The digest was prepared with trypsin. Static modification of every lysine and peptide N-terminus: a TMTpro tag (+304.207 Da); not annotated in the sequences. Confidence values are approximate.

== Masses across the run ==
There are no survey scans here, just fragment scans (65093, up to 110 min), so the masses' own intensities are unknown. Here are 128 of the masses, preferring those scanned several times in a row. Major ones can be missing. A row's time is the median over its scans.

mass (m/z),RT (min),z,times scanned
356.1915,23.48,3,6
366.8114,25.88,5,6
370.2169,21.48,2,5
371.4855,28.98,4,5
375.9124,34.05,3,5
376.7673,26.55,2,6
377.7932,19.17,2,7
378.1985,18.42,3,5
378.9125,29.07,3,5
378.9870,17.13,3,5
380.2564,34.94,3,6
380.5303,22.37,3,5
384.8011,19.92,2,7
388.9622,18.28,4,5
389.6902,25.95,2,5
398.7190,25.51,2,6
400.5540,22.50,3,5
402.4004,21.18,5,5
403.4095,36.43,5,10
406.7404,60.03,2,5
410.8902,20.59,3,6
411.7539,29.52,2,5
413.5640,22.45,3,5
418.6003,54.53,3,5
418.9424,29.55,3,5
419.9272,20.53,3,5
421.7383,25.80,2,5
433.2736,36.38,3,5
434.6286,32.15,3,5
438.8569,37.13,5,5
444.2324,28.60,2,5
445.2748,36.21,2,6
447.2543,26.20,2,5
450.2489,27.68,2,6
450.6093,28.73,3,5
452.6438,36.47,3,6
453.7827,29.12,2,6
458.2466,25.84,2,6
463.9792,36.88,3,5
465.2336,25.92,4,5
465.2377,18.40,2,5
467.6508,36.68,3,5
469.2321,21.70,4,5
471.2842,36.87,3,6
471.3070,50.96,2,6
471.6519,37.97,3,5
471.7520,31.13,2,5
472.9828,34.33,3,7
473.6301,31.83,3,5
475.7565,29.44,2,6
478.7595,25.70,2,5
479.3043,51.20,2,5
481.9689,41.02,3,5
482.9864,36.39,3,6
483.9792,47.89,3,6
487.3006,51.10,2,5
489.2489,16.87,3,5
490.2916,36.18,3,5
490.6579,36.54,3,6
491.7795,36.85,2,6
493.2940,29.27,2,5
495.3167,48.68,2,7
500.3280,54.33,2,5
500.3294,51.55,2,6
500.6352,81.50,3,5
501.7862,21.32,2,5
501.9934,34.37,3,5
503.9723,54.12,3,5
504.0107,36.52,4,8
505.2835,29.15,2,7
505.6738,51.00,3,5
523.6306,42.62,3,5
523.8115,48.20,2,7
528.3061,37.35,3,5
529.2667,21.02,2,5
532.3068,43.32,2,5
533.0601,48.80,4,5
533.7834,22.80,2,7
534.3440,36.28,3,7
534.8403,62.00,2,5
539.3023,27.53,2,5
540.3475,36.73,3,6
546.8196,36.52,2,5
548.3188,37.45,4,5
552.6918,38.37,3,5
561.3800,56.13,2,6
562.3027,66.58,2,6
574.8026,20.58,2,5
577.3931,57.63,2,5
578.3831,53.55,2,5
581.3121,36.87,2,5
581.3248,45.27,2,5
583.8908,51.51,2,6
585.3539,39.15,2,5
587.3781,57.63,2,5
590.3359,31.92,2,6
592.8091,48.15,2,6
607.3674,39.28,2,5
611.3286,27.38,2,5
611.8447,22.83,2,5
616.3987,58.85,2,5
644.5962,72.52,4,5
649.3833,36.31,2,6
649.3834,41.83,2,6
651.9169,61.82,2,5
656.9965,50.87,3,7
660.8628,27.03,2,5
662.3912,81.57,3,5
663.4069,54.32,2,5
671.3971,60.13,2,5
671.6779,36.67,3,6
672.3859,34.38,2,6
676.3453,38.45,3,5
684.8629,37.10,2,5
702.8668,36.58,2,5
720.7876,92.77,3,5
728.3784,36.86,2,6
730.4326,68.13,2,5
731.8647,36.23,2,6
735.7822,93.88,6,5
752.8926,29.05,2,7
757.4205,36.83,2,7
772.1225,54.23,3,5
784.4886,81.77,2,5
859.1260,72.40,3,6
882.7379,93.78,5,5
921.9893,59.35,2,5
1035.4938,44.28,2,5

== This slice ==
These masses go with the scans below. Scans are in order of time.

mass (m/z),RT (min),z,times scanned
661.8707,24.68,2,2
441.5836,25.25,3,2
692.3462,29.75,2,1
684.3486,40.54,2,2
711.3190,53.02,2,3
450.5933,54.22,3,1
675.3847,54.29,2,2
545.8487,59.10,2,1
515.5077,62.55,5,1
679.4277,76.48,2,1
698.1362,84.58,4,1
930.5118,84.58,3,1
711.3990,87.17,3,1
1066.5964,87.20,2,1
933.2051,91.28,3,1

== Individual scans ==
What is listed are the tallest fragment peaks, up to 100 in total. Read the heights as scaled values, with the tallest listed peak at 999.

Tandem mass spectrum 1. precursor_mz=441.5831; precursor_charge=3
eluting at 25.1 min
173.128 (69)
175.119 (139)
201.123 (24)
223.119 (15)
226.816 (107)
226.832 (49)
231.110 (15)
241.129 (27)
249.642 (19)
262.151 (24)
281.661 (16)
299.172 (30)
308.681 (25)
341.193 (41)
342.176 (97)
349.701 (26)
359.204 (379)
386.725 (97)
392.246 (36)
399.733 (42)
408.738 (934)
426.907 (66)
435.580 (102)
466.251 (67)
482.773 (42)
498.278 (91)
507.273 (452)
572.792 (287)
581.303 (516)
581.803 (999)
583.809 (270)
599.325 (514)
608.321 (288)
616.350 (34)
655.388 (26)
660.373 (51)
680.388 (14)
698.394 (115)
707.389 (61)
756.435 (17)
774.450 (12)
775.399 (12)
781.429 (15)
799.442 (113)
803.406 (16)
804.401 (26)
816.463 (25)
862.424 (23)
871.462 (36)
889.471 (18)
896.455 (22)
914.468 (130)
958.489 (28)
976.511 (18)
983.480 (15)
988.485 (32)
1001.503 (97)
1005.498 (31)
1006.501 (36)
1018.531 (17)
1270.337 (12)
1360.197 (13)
Best candidate: SDTVTRPSR
Est. probability: 99%
Marked peaks:
173.128	internal TV-CO
175.119	y1
201.123	internal TV
249.642	y4-NH3^2
262.151	y2
308.681	y5^2
341.193	y3-H2O
342.176	y3-NH3
349.701	y6-NH3^2
359.204	y3
392.246	b1
399.733	y7-H2O^2
408.738	y7^2
435.580	prec-H2O^3
466.251	y8^2
482.773	b6^2
498.278	y4-NH3
507.273	b2
599.325	y5-NH3
608.321	b3
616.350	y5
698.394	y6-NH3
707.389	b4
799.442	y7-NH3
816.463	y7
914.468	y8-NH3

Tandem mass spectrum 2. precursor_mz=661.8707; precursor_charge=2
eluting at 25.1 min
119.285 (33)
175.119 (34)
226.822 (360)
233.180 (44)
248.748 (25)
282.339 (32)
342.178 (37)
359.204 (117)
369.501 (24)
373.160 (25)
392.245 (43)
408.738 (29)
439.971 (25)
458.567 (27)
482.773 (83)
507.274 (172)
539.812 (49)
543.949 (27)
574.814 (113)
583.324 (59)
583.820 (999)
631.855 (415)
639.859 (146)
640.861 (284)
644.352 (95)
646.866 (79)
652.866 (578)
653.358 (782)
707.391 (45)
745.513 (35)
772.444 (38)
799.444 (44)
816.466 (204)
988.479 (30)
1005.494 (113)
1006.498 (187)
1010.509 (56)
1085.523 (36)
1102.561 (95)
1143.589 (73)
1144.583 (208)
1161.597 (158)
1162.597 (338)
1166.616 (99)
The same neutral mass as scan 1, at another charge and at about the same time. The peaks in common include that scan's b1, b2, b4, b6^2, y1, y3, y7 and y7^2.
Best candidate: SDTVTRPSR
Est. probability: 95%
Marked peaks:
175.119	y1
342.178	y3-NH3
359.204	y3
392.245	b1
408.738	y7^2
482.773	b6^2
507.274	b2
574.814	b8^2
652.866	prec-H2O^2
653.358	prec-NH3^2
707.391	b4
799.444	y7-NH3
816.466	y7

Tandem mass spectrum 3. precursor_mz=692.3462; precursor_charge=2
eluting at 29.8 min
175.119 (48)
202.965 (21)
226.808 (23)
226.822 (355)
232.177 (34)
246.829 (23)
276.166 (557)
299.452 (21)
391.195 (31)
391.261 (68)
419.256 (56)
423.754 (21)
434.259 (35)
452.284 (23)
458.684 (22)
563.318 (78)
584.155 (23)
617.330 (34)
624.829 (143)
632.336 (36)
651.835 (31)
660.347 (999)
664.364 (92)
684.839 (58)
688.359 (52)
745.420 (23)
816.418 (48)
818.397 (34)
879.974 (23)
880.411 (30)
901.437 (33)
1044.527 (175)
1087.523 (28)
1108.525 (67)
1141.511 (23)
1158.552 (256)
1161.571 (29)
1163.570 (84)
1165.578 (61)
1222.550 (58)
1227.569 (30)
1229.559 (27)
Best candidate: NM[Oxidation]GEQIDTR
Est. probability: 99%
Marked peaks:
175.119	y1
276.166	y2
391.195	y3
391.261	a1
419.256	b1
632.336	y5
660.347	prec-CH4SO^2
688.359	b4-CH4SO
816.418	b5-CH4SO
818.397	y7
880.411	b5
901.437	y8-CH4SO
1044.527	b7-CH4SO
1108.525	b7

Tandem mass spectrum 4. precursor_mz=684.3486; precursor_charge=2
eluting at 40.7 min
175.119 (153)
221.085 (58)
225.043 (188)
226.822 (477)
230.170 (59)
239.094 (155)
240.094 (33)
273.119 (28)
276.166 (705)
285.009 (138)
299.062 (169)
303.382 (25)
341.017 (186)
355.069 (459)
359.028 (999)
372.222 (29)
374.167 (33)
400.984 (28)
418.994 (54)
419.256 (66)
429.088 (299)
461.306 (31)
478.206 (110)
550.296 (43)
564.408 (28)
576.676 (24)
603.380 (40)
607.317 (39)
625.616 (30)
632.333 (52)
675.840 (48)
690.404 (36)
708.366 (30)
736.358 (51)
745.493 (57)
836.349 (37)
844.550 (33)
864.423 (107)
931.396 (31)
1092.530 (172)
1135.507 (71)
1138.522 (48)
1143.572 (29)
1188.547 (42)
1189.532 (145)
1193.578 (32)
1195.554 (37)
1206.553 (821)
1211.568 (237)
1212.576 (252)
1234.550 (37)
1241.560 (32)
Compared with scan 3, the neutral mass is about 16.00 Da lighter. Recurring here: that scan's b1, y1, y2 and y5. Shifted by that mass: scan 3's b5 to 864.423, b7 to 1092.530.
Best candidate: NMGEQIDTR
Est. probability: 99%
Marked peaks:
175.119	y1
276.166	y2
374.167	y3-NH3
419.256	b1
550.296	b2
607.317	b3
632.333	y5
675.840	prec-NH3^2
708.366	a4
736.358	b4
864.423	b5
1092.530	b7
1193.578	b8
Probable co-eluting peptide: GVAASAEGMDR (2+, m/z 684.35): b2 461.306, y4 478.206, b4 603.380, b5 690.404, y8 836.349

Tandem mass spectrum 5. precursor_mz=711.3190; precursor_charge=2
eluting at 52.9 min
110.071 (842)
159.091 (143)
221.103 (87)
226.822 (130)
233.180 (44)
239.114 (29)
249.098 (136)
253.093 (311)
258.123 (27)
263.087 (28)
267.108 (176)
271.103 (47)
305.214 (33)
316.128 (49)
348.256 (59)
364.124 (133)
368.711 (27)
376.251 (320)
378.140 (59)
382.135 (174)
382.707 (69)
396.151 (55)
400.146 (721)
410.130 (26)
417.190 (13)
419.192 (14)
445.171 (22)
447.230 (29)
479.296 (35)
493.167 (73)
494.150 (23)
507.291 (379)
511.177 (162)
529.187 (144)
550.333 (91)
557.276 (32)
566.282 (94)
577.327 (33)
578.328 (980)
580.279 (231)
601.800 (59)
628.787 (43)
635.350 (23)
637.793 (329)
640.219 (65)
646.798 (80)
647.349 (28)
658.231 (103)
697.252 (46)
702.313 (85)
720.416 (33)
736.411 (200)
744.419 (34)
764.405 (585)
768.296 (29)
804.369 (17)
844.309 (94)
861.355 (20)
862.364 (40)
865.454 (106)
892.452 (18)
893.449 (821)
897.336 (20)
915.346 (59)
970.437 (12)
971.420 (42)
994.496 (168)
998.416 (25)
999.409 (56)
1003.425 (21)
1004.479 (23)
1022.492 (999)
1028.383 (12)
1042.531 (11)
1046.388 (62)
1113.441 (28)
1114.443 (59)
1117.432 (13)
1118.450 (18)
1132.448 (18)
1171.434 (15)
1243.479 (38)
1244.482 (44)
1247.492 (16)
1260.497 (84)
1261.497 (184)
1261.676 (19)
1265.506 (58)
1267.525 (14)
Best candidate: AMAWEEHDE
Est. probability: 99%
Marked peaks:
110.071	imm. H
159.091	imm. W
239.114	internal EH-CO
249.098	internal EH-H2O
253.093	internal HD
258.123	internal AW
263.087	y2
267.108	internal EH
305.214	whole tag
316.128	internal WE
348.256	a1
376.251	b1
378.140	internal EEH-H2O
382.135	y3-H2O
396.151	internal EEH
400.146	y3
445.171	internal WEE
479.296	a2
507.291	b2
511.177	y4-H2O
529.187	y4
550.333	a3
578.328	b3
580.279	b7^2
628.787	b8-H2O^2
637.793	b8^2
640.219	y5-H2O
658.231	y5
702.313	prec-H2O^2
736.411	a4
764.405	b4
844.309	y6
865.454	a5
893.449	b5
897.336	y7-H2O
915.346	y7
994.496	a6
1004.479	b6-H2O
1022.492	b6
1028.383	y8-H2O
1046.388	y8

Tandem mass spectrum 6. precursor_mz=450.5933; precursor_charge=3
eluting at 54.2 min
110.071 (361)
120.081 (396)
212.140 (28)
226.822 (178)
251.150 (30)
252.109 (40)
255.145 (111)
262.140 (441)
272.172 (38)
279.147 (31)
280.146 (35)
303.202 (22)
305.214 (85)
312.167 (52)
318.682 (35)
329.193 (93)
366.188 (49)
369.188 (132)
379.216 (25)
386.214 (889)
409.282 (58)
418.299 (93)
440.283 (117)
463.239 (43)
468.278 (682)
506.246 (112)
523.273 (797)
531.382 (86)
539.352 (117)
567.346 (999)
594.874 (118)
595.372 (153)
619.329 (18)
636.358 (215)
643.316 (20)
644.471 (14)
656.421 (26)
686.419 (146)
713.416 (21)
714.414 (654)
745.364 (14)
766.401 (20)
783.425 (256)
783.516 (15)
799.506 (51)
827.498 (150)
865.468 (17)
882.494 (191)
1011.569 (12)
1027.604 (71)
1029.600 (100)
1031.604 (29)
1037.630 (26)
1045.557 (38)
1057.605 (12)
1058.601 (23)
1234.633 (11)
Best candidate: YVFIHGGPR
Est. probability: 99%
Marked peaks:
110.071	imm. H
120.081	imm. F
251.150	internal IH
252.109	internal HGG
255.145	y2-NH3
262.140	y5^2
272.172	y2
305.214	whole tag
312.167	y3-NH3
318.682	y6^2
329.193	y3
369.188	y4-NH3
386.214	y4
440.283	a1
468.278	b1
506.246	y5-NH3
523.273	y5
539.352	a2
567.346	b2
619.329	y6-NH3
636.358	y6
686.419	a3
714.414	b3
766.401	y7-NH3
783.425	y7
799.506	a4
827.498	b4
865.468	y8-NH3
882.494	y8

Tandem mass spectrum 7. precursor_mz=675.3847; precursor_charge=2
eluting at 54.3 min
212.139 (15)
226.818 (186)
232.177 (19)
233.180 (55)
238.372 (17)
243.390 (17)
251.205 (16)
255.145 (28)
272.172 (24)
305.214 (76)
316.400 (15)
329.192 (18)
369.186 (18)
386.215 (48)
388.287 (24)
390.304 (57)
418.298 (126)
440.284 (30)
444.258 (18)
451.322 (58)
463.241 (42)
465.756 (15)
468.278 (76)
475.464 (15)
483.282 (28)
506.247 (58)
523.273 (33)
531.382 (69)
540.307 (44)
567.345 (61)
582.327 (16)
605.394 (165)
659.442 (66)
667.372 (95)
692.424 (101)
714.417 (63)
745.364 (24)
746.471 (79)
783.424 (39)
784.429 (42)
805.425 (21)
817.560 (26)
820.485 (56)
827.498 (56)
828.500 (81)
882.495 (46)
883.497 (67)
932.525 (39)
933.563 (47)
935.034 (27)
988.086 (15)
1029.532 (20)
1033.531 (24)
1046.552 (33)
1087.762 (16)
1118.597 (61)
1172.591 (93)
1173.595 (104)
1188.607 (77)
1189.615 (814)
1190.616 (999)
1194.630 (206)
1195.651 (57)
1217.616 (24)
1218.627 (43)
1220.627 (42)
Same neutral mass as scan 6, in a different charge state and at about the same time. The peaks in common include scan 6's b3, b4, y2, y3, y4, y5, y7 and y8.
Best candidate: YVFIHGGPR
Est. probability: 90%
Marked peaks:
255.145	y2-NH3
272.172	y2
305.214	whole tag
329.192	y3
369.186	y4-NH3
386.215	y4
440.284	a1
468.278	b1
506.247	y5-NH3
523.273	y5
567.345	b2
714.417	b3
783.424	y7
827.498	b4
882.495	y8
Probable co-eluting peptide: IIQSPGK (2+, m/z 675.93): y1 451.322, b2 531.382, y3 605.394, b3 659.442, y4 692.424, b4 746.471, y5 820.485, y6 933.563

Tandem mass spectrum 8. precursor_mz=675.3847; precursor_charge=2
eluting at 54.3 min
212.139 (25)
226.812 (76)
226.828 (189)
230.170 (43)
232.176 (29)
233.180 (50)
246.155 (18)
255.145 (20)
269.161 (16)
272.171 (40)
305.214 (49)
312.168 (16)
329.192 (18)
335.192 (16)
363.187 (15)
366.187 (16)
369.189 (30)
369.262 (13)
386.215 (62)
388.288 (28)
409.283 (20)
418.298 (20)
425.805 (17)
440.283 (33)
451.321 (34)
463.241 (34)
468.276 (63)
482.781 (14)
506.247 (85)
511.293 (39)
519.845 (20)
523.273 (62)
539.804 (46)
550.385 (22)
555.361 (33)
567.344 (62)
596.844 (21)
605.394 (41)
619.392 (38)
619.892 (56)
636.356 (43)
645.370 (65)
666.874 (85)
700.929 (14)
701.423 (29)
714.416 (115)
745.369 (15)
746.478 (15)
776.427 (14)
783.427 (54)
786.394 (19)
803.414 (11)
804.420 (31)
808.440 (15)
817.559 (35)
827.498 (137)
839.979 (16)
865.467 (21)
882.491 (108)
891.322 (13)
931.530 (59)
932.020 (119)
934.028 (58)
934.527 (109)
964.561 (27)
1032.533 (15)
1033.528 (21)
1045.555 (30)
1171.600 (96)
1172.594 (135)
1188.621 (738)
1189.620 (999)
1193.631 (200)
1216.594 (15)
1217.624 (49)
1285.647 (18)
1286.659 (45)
Same precursor as scan 7 and at about the same time. Recurring here: that scan's b3, b4, y2, y3, y4, y5, y7 and y8.
Best candidate: YVFIHGGPR
Est. probability: 99%
Marked peaks:
255.145	y2-NH3
272.171	y2
305.214	whole tag
312.168	y3-NH3
329.192	y3
369.189	y4-NH3
386.215	y4
440.283	a1
468.276	b1
482.781	b5^2
506.247	y5-NH3
511.293	b6^2
523.273	y5
539.804	b7^2
567.344	b2
636.356	y6
666.874	prec-NH3^2
714.416	b3
783.427	y7
827.498	b4
865.467	y8-NH3
882.491	y8
964.561	b5

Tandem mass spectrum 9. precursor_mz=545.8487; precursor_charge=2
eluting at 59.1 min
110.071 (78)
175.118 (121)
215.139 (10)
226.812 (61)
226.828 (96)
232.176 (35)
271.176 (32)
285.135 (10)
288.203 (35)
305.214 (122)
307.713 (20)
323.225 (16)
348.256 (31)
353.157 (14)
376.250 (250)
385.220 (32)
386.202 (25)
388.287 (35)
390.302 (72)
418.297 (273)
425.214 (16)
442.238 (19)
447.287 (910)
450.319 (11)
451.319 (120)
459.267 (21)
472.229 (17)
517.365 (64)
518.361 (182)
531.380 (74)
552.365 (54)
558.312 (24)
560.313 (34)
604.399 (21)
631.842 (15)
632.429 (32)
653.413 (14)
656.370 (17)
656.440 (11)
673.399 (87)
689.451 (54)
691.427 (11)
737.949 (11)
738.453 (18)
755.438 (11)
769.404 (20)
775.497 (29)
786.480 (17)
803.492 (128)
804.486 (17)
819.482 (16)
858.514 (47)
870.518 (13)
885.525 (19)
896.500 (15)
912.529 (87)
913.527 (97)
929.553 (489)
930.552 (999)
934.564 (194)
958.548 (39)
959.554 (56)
Best candidate: ILTGNIR
Est. probability: 99%
Marked peaks:
175.118	y1
271.176	y2-NH3
288.203	y2
305.214	whole tag
385.220	y3-NH3
390.302	a1
418.297	b1
442.238	y4-NH3
459.267	y4
531.380	b2
560.313	y5
632.429	b3
656.370	y6-NH3
673.399	y6
689.451	b4
775.497	a5
803.492	b5

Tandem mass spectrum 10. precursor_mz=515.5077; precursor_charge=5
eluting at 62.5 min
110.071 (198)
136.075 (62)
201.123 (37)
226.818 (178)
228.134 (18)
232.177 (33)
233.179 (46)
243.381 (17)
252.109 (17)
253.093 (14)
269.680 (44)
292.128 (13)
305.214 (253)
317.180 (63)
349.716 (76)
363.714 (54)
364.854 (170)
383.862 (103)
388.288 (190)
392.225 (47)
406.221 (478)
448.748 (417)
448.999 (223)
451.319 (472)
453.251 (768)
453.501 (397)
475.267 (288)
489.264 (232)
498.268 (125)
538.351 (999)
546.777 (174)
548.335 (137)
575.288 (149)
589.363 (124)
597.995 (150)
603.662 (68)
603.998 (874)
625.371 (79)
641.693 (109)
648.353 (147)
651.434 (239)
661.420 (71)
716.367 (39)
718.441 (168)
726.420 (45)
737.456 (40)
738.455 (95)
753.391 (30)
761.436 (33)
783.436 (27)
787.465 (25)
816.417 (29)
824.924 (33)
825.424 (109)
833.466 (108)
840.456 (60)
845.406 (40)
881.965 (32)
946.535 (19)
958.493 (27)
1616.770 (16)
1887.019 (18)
Best candidate: LGGGHGGHN[Deamidated]GLKDIISK
Est. probability: 90%
Marked peaks:
110.071	imm. H
201.123	internal IS
252.109	internal GGH
253.093	internal HN[Deamidated]
269.680	y2^2
305.214	whole tag
363.714	b5^2
364.854	b9^3
383.862	b10^3
392.225	b6^2
451.319	y1
489.264	b8^2
538.351	y2
546.777	b9^2
548.335	internal KD
575.288	b10^2
589.363	b4
603.998	b13^3
641.693	b14^3
651.434	y3
661.420	internal LKD
718.441	internal N[Deamidated]GLK
726.420	b5
783.436	b6
840.456	b7

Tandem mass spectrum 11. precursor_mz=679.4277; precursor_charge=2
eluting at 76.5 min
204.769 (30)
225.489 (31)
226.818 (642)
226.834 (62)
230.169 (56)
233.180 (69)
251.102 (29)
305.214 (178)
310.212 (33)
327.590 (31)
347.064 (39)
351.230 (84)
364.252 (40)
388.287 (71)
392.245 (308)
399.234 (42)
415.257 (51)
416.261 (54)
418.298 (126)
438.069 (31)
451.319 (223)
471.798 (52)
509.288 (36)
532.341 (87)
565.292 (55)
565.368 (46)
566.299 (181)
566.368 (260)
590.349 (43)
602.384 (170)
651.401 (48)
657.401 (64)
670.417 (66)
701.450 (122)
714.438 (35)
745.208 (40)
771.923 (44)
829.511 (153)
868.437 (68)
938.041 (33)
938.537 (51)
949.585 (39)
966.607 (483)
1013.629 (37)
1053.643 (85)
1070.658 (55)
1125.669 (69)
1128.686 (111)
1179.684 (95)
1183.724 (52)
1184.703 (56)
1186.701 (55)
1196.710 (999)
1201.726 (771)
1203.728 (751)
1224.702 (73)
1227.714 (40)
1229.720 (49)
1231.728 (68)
Best candidate: SPLVQLAGIR
Est. probability: 99%
Marked peaks:
305.214	whole tag
310.212	internal PLV
364.252	a1
392.245	b1
399.234	y4-NH3
416.261	y4
602.384	b3
657.401	y6
670.417	prec-H2O^2
701.450	b4
829.511	b5
949.585	y9-NH3
966.607	y9
1013.629	b7
1070.658	b8
1183.724	b9

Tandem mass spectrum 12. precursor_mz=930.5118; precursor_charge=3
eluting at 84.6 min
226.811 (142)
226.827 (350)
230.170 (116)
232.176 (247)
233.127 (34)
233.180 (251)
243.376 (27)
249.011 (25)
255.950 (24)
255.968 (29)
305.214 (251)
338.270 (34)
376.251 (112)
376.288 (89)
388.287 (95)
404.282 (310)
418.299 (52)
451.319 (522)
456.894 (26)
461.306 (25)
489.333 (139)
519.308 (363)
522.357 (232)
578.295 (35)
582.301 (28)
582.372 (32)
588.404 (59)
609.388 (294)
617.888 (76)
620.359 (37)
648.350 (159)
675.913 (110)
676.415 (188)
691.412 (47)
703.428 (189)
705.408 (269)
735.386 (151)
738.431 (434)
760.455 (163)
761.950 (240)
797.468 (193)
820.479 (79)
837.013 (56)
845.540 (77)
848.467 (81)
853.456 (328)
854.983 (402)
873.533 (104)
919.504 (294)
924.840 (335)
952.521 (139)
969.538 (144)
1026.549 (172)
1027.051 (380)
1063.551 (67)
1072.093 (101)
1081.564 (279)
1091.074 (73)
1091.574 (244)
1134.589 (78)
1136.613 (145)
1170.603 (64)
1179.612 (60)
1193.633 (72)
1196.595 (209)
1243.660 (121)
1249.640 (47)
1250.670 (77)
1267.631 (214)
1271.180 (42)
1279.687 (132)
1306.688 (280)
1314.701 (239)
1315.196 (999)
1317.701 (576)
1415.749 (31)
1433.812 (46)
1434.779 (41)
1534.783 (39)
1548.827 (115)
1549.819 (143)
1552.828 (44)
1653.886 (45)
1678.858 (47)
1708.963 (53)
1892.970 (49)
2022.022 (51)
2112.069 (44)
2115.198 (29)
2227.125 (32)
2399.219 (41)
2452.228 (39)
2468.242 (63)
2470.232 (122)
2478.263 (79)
Best candidate: VDESLEKLADEVDESAK
Est. probability: 99%
Marked peaks:
305.214	whole tag
376.288	a1
404.282	b1
451.319	y1
519.308	b2
522.357	y2
609.388	y3
620.359	a3
648.350	b3
705.408	b7^2
735.386	b4
738.431	y4
761.950	b8^2
797.468	b9^2
848.467	b5
853.456	y5
854.983	b10^2
919.504	b11^2
924.840	prec-NH3^3
952.521	y6
1026.549	b13^2
1027.051	b13^2+i
1063.551	y7-H2O
1081.564	y7
1091.074	b14^2
1134.589	b15^2
1193.633	y16^2
1196.595	y8
1267.631	y9
1708.963	b10

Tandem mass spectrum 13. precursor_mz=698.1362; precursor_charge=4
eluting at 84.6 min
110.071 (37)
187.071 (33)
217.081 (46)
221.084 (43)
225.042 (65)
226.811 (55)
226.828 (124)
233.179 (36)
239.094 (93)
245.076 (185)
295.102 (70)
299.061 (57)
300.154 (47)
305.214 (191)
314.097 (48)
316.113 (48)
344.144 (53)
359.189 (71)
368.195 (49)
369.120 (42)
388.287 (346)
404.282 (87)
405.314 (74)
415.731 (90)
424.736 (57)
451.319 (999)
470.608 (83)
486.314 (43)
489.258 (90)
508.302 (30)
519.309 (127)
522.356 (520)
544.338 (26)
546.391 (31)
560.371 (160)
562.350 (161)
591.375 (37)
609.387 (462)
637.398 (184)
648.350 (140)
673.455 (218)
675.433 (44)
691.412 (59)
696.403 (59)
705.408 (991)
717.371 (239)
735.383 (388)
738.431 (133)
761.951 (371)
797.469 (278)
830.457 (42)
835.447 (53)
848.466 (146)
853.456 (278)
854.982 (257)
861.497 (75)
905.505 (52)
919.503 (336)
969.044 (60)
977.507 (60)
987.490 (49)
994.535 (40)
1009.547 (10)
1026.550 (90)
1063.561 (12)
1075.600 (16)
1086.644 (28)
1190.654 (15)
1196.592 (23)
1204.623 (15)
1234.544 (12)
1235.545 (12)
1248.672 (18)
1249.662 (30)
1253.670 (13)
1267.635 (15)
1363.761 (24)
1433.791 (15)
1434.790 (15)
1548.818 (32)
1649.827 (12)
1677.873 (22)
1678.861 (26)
The same neutral mass as scan 12, in a different charge state and at about the same time. The peaks in common include scan 12's b13^2, y1, y2, y3, y4, y5, y8 and y9.
Best candidate: VDESLEKLADEVDESAK
Est. probability: 99%
Marked peaks:
187.071	internal AD
217.081	internal ES
245.076	internal DE
300.154	internal LAD
305.214	whole tag
316.113	internal ADE
344.144	internal DEV
404.282	b1
451.319	y1
519.309	b2
522.356	y2
544.338	internal EK-H2O
546.391	internal KL
562.350	internal EK
591.375	y3-H2O
609.387	y3
648.350	b3
675.433	internal LEK
696.403	b7-H2O^2
705.408	b7^2
717.371	b4-H2O
735.383	b4
738.431	y4
761.951	b8^2
797.469	b9^2
830.457	b5-H2O
835.447	y5-H2O
848.466	b5
853.456	y5
854.982	b10^2
919.503	b11^2
969.044	b12^2
977.507	b6
1026.550	b13^2
1063.561	y7-H2O
1196.592	y8
1267.635	y9

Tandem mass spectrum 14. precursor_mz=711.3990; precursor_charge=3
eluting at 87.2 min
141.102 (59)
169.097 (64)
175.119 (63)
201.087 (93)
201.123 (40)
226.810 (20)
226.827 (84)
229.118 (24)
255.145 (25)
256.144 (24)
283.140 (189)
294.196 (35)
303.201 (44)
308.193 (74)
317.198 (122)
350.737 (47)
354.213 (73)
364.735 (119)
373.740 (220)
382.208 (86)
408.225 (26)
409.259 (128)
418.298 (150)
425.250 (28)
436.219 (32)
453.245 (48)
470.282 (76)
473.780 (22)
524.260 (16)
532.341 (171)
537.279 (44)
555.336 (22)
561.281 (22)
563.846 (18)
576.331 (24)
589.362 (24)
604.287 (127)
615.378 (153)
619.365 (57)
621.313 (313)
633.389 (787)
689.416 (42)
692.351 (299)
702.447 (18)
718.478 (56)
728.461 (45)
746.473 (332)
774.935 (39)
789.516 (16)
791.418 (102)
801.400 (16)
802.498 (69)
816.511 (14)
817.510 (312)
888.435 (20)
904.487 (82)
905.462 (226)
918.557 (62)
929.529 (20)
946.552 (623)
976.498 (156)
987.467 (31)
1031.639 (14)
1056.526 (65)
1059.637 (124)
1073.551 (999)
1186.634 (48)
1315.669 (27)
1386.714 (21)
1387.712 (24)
Best candidate: INTLAELPANVAPWYR
Est. probability: 99%
Marked peaks:
141.102	internal PA-CO
169.097	internal PA
175.119	y1
201.087	internal AE
283.140	internal PAN
382.208	internal PANV
418.298	b1
453.245	internal PANVA
524.260	y3
532.341	b2
537.279	y9^2
604.287	y4-NH3
615.378	b3-H2O
621.313	y4
633.389	b3
692.351	y5
718.478	a4
728.461	b4-H2O
746.473	b4
789.516	a5
791.418	y6
817.510	b5
888.435	y7-NH3
905.462	y7
918.557	a6
929.529	b6-NH3
946.552	b6
976.498	y8
1031.639	a7
1056.526	y9-NH3
1059.637	b7
1073.551	y9
1186.634	y10
1315.669	y11
1386.714	y12
1387.712	y12+i

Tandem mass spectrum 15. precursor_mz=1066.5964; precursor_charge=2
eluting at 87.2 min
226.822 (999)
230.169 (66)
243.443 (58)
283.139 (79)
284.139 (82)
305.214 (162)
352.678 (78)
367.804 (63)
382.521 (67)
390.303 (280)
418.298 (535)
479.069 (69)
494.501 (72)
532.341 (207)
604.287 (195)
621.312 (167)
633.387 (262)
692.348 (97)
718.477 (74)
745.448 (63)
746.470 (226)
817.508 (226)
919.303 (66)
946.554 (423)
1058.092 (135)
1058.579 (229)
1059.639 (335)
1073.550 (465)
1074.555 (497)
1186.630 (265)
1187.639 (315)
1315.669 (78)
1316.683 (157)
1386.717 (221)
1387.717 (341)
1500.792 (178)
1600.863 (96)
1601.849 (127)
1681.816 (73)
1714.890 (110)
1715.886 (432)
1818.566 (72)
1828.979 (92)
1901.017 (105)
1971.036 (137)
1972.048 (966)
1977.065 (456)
Same neutral mass as scan 14, in a different charge state and at about the same time. Recurring here: that scan's b6, b7, y4, y5, y9, y10, y11 and y12.
Best candidate: INTLAELPANVAPWYR
Est. probability: 99%
Marked peaks:
283.139	internal PAN
284.139	internal PW
305.214	whole tag
390.303	a1
418.298	b1
532.341	b2
604.287	y4-NH3
621.312	y4
633.387	b3
692.348	y5
718.477	a4
746.470	b4
817.508	b5
946.554	b6
1058.092	prec-NH3^2
1059.639	b7
1073.550	y9
1074.555	y9+i
1186.630	y10
1187.639	y10+i
1315.669	y11
1386.717	y12
1387.717	y12+i
1600.863	y14
1714.890	y15

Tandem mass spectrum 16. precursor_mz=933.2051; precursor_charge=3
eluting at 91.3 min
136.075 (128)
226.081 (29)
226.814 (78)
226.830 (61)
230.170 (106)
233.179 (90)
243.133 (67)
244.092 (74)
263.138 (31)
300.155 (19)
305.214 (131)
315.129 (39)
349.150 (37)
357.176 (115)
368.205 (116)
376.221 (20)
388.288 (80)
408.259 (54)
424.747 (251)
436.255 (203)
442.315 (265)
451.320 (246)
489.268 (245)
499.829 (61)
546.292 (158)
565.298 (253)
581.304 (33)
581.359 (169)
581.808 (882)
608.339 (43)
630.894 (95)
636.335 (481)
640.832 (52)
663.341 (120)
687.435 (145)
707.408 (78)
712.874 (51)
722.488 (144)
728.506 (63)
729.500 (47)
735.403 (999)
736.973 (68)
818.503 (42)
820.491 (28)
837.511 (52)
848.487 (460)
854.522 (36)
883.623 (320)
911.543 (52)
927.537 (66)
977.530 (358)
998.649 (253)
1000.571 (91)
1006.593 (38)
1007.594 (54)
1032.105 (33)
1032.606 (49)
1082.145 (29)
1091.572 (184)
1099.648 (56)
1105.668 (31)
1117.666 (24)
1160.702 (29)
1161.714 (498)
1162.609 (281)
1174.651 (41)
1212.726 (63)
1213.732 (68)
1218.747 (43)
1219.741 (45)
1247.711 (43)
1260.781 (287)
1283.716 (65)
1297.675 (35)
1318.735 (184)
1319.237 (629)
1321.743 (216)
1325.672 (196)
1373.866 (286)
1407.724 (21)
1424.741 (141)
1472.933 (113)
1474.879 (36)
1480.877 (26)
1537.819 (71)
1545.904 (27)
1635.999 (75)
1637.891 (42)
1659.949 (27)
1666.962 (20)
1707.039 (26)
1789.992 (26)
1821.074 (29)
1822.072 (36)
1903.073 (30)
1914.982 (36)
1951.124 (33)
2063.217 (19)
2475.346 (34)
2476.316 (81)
Best candidate: MEAVLENAYVLVYDKK
Est. probability: 99%
Marked peaks:
136.075	imm. Y
226.081	internal EN-H2O
243.133	internal LE
244.092	internal EN
263.138	internal YV
300.155	internal EAV
305.214	whole tag
315.129	internal ENA
349.150	internal NAY
357.176	internal LEN
376.221	internal YVL
408.259	a1
436.255	b1
442.315	y2^2
451.320	y1
499.829	y3^2
565.298	b2
581.359	y4^2
608.339	a3
630.894	y5^2
636.335	b3
687.435	y6^2
707.408	a4
735.403	b4
736.973	y7^2
818.503	y8^2
820.491	a5
848.487	b5
883.623	y2
927.537	prec-NH3^3
977.530	b6
998.649	y3
1032.105	y12^2
1032.606	y12^2+i
1091.572	b7
1161.714	y4
1162.609	b8
1260.781	y5
1297.675	a9
1325.672	b9
1373.866	y6
1407.724	b10-NH3
1424.741	b10
1472.933	y7
1537.819	b11
1635.999	y8
1707.039	y9
1821.074	y10
1822.072	y10+i
1914.982	b14
2063.217	y12

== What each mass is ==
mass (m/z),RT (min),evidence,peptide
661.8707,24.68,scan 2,SDTVTRPSR
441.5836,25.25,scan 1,SDTVTRPSR
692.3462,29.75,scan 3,NM[Oxidation]GEQIDTR
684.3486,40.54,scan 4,NMGEQIDTR
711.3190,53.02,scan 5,AMAWEEHDE
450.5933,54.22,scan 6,YVFIHGGPR
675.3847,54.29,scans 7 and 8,YVFIHGGPR
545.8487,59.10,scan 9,ILTGNIR
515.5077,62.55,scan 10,LGGGHGGHN[Deamidated]GLKDIISK
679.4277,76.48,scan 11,SPLVQLAGIR
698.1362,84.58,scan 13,VDESLEKLADEVDESAK
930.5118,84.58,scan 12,VDESLEKLADEVDESAK
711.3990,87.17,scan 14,INTLAELPANVAPWYR
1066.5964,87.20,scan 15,INTLAELPANVAPWYR
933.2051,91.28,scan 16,MEAVLENAYVLVYDKK